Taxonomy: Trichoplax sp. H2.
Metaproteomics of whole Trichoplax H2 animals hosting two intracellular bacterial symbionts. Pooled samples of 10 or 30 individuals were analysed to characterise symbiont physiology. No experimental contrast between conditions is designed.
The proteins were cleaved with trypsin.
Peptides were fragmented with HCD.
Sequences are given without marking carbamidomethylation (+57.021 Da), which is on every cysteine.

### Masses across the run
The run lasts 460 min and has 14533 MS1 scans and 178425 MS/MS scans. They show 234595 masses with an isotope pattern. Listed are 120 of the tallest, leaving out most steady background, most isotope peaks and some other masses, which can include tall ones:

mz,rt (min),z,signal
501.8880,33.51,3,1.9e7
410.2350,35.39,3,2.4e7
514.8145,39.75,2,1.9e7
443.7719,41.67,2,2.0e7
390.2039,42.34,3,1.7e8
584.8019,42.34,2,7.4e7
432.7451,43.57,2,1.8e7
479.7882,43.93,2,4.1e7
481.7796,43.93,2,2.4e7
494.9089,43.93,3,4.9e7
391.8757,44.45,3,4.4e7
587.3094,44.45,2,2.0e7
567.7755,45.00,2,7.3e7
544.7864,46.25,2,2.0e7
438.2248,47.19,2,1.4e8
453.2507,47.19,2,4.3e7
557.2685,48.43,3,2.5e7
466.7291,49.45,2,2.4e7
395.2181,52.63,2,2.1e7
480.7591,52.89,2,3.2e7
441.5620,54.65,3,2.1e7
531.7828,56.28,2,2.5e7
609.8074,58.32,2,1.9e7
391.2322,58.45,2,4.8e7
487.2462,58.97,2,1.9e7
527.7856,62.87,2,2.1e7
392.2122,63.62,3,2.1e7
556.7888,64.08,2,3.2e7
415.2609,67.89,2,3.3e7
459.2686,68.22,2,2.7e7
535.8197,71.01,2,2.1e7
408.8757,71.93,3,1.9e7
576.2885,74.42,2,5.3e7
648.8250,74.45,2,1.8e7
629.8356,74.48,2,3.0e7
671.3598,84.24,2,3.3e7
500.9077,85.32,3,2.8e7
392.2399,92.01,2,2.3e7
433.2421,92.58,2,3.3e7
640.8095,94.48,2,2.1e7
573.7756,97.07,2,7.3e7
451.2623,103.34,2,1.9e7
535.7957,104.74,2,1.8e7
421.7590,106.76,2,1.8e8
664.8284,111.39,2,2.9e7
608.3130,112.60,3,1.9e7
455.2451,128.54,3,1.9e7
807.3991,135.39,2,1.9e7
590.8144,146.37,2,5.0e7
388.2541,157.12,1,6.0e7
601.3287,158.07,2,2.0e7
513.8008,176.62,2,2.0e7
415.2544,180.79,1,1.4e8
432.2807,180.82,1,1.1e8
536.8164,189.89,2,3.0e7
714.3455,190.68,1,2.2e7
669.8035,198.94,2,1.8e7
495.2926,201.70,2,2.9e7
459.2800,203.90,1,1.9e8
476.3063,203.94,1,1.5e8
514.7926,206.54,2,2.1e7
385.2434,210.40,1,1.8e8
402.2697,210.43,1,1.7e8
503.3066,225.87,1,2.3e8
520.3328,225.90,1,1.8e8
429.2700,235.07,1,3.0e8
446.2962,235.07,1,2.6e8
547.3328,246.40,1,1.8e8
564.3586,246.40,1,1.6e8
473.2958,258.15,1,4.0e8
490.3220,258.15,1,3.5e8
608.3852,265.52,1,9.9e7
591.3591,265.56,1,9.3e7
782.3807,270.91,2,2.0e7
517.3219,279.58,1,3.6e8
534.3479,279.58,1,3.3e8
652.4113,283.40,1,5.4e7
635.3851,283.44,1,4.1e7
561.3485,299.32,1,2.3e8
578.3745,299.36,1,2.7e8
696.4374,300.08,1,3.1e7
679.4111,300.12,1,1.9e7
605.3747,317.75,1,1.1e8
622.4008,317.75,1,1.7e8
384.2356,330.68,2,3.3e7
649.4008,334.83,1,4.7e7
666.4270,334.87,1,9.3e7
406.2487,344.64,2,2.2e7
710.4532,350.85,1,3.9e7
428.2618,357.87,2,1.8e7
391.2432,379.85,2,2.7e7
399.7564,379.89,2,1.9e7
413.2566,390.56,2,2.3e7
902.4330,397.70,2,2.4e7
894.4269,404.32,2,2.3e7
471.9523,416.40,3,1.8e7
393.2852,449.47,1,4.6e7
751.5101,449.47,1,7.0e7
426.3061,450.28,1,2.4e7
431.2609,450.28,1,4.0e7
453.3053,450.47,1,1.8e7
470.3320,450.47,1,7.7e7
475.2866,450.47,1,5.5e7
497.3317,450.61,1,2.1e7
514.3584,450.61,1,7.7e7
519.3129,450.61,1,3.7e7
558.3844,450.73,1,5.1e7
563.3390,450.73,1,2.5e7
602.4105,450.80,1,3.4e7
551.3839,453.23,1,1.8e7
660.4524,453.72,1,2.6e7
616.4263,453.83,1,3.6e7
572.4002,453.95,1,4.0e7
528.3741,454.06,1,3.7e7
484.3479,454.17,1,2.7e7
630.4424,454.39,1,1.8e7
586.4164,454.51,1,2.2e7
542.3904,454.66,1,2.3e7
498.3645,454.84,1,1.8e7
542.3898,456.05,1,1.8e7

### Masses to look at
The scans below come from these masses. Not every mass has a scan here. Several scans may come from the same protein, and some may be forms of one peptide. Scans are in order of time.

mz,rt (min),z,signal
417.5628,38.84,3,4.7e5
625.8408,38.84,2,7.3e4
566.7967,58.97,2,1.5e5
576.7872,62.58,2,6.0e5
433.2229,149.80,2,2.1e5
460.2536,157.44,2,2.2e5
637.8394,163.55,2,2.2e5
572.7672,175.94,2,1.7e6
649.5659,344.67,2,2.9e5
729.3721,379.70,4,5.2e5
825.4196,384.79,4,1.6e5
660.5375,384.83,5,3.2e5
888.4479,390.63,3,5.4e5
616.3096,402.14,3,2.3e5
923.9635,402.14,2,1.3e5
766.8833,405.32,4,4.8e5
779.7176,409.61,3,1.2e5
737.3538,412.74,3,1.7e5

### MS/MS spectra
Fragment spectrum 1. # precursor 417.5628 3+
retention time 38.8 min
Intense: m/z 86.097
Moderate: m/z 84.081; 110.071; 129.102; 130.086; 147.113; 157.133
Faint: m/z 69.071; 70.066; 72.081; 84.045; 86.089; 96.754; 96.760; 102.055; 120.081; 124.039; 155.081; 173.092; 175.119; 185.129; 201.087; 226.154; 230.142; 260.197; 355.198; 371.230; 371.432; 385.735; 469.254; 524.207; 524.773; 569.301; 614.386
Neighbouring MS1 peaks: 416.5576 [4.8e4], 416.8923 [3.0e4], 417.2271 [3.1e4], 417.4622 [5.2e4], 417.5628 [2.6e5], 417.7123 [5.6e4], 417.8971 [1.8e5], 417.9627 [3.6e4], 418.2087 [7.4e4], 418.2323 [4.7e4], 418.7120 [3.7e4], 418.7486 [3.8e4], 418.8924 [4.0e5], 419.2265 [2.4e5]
Putative IDs:
  IAEGEHPKEIK | 0.99
Matched peaks:
86.097	immonium L/I
129.102	y_1-H2O
84.081	immonium K-NH3
110.071	immonium H
147.113	y_1
157.133	a_2
130.086	y_1-NH3
185.129	b_2
260.197	y_2
70.066	immonium P
102.055	immonium E
173.092	int AE-CO
201.087	int AE
569.301	y_10²⁺
614.386	y_5
371.230	y_3-H2O
84.045	immonium E-H2O
355.198	int PKE
226.154	int PK
469.254	y_8²⁺
524.773	y_9-H2O²⁺

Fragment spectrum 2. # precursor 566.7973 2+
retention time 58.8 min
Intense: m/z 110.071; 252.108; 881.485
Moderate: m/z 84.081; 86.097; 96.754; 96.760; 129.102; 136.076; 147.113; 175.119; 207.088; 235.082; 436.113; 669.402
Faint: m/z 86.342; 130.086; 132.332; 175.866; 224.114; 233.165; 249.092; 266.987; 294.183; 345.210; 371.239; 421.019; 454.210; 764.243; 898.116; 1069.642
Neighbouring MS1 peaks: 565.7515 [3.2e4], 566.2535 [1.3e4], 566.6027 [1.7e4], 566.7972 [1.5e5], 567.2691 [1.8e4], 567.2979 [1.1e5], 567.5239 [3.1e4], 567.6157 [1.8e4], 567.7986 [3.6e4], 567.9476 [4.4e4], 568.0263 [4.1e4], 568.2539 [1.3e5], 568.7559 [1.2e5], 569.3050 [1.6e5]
Putative IDs:
  HNPDANIPVR | 0.90
Matched peaks:
110.071	immonium H
252.108	b_2
881.485	y_8
86.097	immonium L/I
669.402	y_6
235.082	b_2-NH3
175.119	y_1
224.114	a_2
371.239	y_3

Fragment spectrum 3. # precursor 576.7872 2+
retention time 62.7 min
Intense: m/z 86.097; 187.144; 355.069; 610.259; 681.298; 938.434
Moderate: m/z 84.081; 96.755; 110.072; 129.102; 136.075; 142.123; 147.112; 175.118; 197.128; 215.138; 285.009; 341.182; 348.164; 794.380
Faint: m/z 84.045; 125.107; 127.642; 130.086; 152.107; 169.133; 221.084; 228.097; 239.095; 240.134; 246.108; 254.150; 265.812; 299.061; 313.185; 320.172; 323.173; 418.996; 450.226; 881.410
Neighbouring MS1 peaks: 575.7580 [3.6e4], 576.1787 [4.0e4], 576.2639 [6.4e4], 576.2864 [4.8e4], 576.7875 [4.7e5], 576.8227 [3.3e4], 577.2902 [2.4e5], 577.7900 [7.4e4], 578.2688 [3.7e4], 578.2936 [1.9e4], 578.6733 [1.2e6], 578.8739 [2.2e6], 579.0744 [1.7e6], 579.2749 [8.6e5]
Putative IDs:
  LTGSLACTSSR | 0.99
Matched peaks:
86.097	immonium L/I
681.298	y_6
187.144	a_2
938.434	y_9
610.259	y_5
215.138	b_2
794.380	y_7
175.118	y_1
341.182	b_4-H2O
197.128	b_2-H2O
254.150	b_3-H2O
881.410	y_8
228.097	int TGS-H2O
450.226	y_4
246.108	int TGS

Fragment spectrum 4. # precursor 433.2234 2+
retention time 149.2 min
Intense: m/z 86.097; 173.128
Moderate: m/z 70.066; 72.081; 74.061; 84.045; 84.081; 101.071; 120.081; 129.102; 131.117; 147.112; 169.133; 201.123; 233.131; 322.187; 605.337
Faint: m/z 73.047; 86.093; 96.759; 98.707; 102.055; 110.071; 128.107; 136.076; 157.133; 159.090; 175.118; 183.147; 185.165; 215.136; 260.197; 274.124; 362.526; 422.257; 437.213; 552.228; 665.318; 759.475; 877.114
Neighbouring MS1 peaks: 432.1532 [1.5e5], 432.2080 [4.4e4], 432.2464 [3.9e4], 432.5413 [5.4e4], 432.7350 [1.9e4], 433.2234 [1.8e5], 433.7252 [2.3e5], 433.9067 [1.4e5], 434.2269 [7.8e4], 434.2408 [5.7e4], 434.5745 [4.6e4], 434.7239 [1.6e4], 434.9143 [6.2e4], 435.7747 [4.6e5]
Putative IDs:
  TVLDDFR | 0.90
Matched peaks:
86.097	immonium L/I
173.128	a_2
72.081	immonium V
322.187	y_2
120.081	immonium F
201.123	b_2
74.061	a_1
175.118	y_1
665.318	y_5
437.213	y_3

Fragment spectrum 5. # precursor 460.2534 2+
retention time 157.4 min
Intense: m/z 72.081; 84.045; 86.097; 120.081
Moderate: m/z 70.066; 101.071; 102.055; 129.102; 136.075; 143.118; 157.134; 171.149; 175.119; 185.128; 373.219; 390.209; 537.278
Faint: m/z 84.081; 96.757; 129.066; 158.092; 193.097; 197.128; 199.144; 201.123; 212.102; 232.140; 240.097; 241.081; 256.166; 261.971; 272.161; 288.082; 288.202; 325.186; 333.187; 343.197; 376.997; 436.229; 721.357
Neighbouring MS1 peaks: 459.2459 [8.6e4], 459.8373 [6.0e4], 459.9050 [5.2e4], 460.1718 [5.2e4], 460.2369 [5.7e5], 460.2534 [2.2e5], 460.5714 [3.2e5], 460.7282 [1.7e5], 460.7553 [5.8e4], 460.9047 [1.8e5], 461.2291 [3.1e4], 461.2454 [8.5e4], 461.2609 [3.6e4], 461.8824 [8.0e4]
Putative IDs:
  VVGIDFGGR | 0.98
Matched peaks:
86.097	immonium L/I
120.081	immonium F
72.081	immonium V
171.149	a_2
175.119	y_1
721.357	y_7
436.229	y_4
199.144	b_2
232.140	y_2
158.092	y_1-NH3
256.166	b_3
Probably co-isolated: IASALEEQFGTGR, 3+, precursor 460.24. Ions: b_2 185.128, b_3 272.161, y_3 333.187, b_4 343.197, y_4 390.209, y_5 537.278

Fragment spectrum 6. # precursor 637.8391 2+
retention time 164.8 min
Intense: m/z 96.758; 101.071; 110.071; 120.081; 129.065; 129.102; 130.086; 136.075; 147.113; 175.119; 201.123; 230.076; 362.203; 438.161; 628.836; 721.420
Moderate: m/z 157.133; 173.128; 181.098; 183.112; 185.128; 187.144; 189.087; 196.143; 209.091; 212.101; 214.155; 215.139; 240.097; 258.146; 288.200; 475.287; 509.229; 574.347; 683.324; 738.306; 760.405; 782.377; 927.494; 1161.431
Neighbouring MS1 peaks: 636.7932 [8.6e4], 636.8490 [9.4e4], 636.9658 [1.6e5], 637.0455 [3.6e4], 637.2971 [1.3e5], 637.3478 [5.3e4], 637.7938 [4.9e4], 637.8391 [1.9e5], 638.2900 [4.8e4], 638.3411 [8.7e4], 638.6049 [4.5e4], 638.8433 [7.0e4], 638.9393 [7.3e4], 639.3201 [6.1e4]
Putative IDs:
  QPDGGVFVLSQK | 0.90
Matched peaks:
120.081	immonium F
129.102	y_1-H2O
628.836	prec-H2O²⁺
147.113	y_1
438.161	b_5-NH3
362.203	y_3
721.420	y_6
130.086	y_1-NH3
230.076	int DGG
201.123	int LS
101.071	a_1
173.128	int LS-CO
475.287	y_4
782.377	b_8-H2O
209.091	b_2-NH3
258.146	y_2-NH3
183.112	int LS-H2O

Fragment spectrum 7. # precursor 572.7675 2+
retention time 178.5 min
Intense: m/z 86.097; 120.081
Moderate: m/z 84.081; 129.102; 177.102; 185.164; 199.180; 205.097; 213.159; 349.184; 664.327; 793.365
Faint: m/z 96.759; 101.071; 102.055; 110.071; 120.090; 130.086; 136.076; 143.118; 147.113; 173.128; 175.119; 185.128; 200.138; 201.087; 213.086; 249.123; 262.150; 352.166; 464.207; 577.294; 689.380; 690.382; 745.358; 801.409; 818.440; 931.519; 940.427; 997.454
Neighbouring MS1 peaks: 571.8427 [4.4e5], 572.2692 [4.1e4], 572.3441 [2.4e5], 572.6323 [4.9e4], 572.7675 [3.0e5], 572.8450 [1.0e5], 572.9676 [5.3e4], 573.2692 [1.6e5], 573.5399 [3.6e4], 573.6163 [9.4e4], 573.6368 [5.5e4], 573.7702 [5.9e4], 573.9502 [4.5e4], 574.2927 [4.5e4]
Putative IDs: no reliable match

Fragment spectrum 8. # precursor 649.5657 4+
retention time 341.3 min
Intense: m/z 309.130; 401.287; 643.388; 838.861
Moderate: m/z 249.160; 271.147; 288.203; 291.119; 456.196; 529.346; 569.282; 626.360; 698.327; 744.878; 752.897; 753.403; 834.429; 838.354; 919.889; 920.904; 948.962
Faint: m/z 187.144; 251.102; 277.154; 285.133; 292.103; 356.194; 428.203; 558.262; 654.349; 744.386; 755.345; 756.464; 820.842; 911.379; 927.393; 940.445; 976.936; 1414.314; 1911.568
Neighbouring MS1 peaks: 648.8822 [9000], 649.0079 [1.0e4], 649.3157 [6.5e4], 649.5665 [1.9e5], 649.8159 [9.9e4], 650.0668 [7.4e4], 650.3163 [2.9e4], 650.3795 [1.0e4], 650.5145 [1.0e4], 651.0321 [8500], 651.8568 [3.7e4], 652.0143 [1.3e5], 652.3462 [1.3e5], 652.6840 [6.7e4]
Putative IDs: unknown

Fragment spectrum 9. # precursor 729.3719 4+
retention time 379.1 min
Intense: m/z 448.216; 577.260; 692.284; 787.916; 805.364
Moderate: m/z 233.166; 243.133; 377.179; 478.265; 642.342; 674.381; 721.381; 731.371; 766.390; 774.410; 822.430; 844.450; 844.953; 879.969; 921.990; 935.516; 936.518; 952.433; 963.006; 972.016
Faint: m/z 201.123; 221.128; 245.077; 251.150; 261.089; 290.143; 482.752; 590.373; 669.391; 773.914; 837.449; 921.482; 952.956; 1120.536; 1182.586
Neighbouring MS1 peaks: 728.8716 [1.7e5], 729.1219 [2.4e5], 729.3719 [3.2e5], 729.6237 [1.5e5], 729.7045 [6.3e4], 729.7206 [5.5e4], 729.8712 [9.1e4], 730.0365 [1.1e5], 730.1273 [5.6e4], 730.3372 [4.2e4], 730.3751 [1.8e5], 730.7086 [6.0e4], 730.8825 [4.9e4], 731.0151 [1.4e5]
Putative IDs:
  AIKENLPTAEHEQLLATTFIDEASDR at M+2 | 0.90
Matched peaks:
692.284	y_6
448.216	y_4
577.260	y_5
805.364	y_7
787.916	b_14²⁺
377.179	y_3
844.953	b_15²⁺ 13C
952.433	y_8
879.969	b_16²⁺
731.371	b_13²⁺
822.430	b_22³⁺
844.450	b_15²⁺
921.990	b_17-NH3²⁺
972.016	b_18-H2O²⁺
245.077	int DE
921.482	b_17-H2O²⁺
669.391	b_6
290.143	y_2

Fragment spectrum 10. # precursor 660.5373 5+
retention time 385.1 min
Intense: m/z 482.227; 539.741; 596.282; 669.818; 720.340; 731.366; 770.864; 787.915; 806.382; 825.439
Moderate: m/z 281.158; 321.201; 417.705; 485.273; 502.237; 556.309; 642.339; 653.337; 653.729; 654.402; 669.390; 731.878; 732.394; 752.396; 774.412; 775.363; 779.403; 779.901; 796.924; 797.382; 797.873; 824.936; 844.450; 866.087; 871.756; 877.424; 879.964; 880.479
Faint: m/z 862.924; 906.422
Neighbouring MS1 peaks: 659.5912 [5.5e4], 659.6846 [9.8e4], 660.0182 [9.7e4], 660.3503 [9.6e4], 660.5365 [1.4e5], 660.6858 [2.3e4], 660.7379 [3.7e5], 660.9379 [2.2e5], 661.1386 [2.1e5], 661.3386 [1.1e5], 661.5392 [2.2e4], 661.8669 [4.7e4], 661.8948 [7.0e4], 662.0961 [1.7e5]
Putative IDs:
  AIKENLPTAEHEQLLATTFIDEASDRTER | 0.90
Matched peaks:
669.818	y_11²⁺
596.282	y_10²⁺
539.741	y_9²⁺
482.227	y_8²⁺
720.340	y_12²⁺
787.915	b_14²⁺
806.382	y_14²⁺
770.864	y_13²⁺
731.366	b_13²⁺
877.424	y_23³⁺
556.309	b_5
417.705	y_7²⁺
844.450	b_15²⁺
669.390	b_6
779.403	b_21³⁺
797.382	y_14-H2O²⁺
485.273	int IKEN
879.964	b_16²⁺
281.158	y_4²⁺
797.873	y_14-NH3²⁺
862.924	y_15²⁺

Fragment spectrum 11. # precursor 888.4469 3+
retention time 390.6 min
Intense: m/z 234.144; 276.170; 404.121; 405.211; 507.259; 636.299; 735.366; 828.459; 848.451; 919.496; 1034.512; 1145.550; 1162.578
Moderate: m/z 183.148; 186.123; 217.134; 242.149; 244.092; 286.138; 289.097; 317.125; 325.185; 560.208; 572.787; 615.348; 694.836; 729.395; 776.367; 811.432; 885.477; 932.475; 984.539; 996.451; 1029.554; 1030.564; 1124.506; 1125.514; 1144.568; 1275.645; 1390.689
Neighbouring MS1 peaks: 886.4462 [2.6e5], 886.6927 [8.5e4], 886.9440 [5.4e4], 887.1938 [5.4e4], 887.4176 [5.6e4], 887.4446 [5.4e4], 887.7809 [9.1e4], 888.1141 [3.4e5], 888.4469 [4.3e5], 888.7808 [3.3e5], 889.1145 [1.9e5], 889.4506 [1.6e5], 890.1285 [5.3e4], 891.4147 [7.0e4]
Putative IDs:
  FKEPINVGVCQDLQDALVECLSK at M+1 | 0.99
Matched peaks:
735.366	y_6
1034.512	y_9
636.299	y_5
848.451	y_7
507.259	y_4
919.496	y_8
1162.578	y_10
404.121	int CQD
234.144	y_2
405.211	b_3
1145.550	y_10-NH3
276.170	b_2
828.459	b_7
325.185	int PIN
984.539	b_9
1275.645	y_11
615.348	b_5
289.097	int CQ
242.149	int LQ
244.092	int QD
729.395	b_6
811.432	b_7-NH3
1390.689	y_12
885.477	b_8
572.787	b_10²⁺
317.125	int GVC
1144.568	b_10

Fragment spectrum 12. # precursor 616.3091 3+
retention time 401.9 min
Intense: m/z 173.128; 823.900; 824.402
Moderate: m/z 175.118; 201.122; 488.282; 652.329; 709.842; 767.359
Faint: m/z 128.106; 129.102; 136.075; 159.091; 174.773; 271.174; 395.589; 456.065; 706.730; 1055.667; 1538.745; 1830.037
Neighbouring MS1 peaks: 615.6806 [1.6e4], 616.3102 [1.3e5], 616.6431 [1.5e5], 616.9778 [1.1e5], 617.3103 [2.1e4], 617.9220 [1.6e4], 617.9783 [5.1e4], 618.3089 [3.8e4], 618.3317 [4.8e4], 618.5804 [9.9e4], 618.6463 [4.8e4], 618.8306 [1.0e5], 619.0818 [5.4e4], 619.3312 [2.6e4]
Putative IDs:
  TVLDDFREAYYWLR | 0.90
Matched peaks:
173.128	a_2
824.402	y_12²⁺ 13C
823.900	y_12²⁺
652.329	y_9²⁺
201.122	b_2
709.842	y_10²⁺
767.359	y_11²⁺
175.118	y_1
136.075	immonium Y
159.091	immonium W
271.174	y_2-NH3

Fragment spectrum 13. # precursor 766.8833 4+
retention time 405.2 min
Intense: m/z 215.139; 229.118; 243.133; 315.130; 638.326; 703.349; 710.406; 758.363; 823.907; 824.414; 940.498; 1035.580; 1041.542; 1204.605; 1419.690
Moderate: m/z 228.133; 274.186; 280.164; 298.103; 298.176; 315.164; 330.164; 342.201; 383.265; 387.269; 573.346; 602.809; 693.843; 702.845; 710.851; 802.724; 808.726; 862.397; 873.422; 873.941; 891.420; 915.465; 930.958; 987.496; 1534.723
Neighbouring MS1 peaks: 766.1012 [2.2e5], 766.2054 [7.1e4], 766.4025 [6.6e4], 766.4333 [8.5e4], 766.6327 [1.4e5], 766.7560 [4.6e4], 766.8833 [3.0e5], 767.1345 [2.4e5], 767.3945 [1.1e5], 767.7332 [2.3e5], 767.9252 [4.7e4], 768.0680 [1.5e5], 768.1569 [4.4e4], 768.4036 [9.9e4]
Putative IDs:
  NAEIGNKDFTLDVLEEAYTTEHWLVR at M+1 | 0.98
Matched peaks:
315.130	b_3
824.414	y_13²⁺ 13C
229.118	int LD
638.326	y_10²⁺
1041.542	y_8
243.133	int EI
215.139	int TL
823.907	y_13²⁺
940.498	y_7
1204.605	y_9
710.406	y_5
758.363	y_12-H2O²⁺
703.349	y_11²⁺ 13C
702.845	y_11²⁺
602.809	y_9²⁺
573.346	y_4
930.958	y_15²⁺
987.496	y_16²⁺
342.201	int VLE
693.843	y_11-H2O²⁺
387.269	y_3
274.186	y_2
298.103	b_3-NH3
330.164	int TLD

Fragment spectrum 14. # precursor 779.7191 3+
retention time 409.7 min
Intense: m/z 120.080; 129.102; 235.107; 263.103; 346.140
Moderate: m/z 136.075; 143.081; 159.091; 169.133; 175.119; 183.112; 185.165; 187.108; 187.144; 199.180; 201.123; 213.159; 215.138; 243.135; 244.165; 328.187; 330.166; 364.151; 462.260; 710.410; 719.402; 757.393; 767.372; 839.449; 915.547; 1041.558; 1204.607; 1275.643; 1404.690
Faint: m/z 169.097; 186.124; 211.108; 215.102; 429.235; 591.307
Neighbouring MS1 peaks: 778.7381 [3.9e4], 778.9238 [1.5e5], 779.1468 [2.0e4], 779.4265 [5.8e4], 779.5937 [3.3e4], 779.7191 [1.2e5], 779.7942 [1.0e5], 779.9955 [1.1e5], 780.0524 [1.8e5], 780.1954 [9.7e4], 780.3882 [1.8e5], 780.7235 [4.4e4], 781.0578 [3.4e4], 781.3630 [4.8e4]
Putative IDs:
  DFTLDVLEEAYTTEHWLVR | 0.99
Matched peaks:
235.107	a_2
263.103	b_2
120.080	immonium F
346.140	b_3-H2O
1204.607	y_9
187.144	int TL-CO
159.091	immonium W
175.119	y_1
364.151	b_3
330.166	int TLD
1041.558	y_8
136.075	immonium Y
1275.643	y_10
710.410	y_5
243.135	int LE
213.159	int VL
1404.690	y_11
187.108	int DV-CO
839.449	y_6
767.372	y_12²⁺
185.165	int VL-CO
215.138	int TL
328.187	int LDV
429.235	int TLDV
215.102	int DV

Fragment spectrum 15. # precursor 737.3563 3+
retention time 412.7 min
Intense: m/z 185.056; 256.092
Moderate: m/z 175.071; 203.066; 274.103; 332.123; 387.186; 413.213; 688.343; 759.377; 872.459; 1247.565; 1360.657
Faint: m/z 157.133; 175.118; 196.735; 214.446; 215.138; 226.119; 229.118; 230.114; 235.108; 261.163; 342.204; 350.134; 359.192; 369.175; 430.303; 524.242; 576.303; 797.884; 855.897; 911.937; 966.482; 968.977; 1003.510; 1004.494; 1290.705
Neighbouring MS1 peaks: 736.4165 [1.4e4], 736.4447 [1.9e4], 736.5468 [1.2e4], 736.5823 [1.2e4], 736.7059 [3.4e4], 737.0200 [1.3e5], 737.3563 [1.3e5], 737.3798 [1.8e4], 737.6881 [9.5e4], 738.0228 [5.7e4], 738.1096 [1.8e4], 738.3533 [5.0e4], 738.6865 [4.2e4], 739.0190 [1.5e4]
Putative IDs: unknown

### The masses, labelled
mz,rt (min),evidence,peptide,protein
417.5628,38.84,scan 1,IAEGEHPKEIK,dolichyl-diphosphooligosaccharide--protein glycotransferase (B3S8Q7)
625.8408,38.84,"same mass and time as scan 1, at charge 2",IAEGEHPKEIK,dolichyl-diphosphooligosaccharide--protein glycotransferase (B3S8Q7)
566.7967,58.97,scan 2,HNPDANIPVR,Uncharacterized protein (B3S2J4)
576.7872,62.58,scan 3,LTGSLACTSSR,Uncharacterized protein (B3S2J4)
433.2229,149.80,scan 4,TVLDDFR,dolichyl-diphosphooligosaccharide--protein glycotransferase (B3S8Q7)
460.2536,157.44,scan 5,VVGIDFGGR,Uncharacterized protein (B3S2J4)
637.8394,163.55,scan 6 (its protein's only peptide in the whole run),QPDGGVFVLSQK,CHCH domain-containing protein (B3SC74) (rests on one peptide)
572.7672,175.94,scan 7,unknown,-
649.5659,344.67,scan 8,unknown,-
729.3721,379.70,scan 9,AIKENLPTAEHEQLLATTFIDEASDR at M+2,"Very long-chain specific acyl-CoA dehydrogenase, mitochondrial (B3RN56)"
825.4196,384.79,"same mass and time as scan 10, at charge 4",AIKENLPTAEHEQLLATTFIDEASDRTER,"Very long-chain specific acyl-CoA dehydrogenase, mitochondrial (B3RN56)"
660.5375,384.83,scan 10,AIKENLPTAEHEQLLATTFIDEASDRTER,"Very long-chain specific acyl-CoA dehydrogenase, mitochondrial (B3RN56)"
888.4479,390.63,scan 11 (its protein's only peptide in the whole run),FKEPINVGVCQDLQDALVECLSK at M+1,CHCH domain-containing protein (B3SC74) (rests on one peptide)
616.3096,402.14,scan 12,TVLDDFREAYYWLR,dolichyl-diphosphooligosaccharide--protein glycotransferase (B3S8Q7)
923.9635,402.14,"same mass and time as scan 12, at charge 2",TVLDDFREAYYWLR,dolichyl-diphosphooligosaccharide--protein glycotransferase (B3S8Q7)
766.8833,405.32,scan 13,NAEIGNKDFTLDVLEEAYTTEHWLVR at M+1,dolichyl-diphosphooligosaccharide--protein glycotransferase (B3S8Q7)
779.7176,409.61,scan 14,DFTLDVLEEAYTTEHWLVR,dolichyl-diphosphooligosaccharide--protein glycotransferase (B3S8Q7)
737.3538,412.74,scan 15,unknown,-

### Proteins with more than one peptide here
- Scans 1, 4, 12, 13 and 14: 5 peptides of dolichyl-diphosphooligosaccharide--protein glycotransferase (TRIADDRAFT_31147, B3S8Q7, Trichoplax adhaerens). These scans cover residues 518-531, 620-630 and 682-707 of its 773 residues.
- Scans 2, 3 and 5: 3 peptides of Uncharacterized protein (TRIADDRAFT_58047, B3S2J4, Trichoplax adhaerens). These scans cover residues 29-39, 526-535 and 649-657 of its 795 residues.
- Scans 6 and 11: 2 peptides of CHCH domain-containing protein (TRIADDRAFT_64386, B3SC74, Trichoplax adhaerens). These scans cover residues 16-27 and 113-135 of its 163 residues.
- Scans 9 and 10: 2 peptides of Very long-chain specific acyl-CoA dehydrogenase, mitochondrial (TRIADDRAFT_20833, B3RN56, Trichoplax adhaerens). These scans cover residues 567-595 of its 633 residues.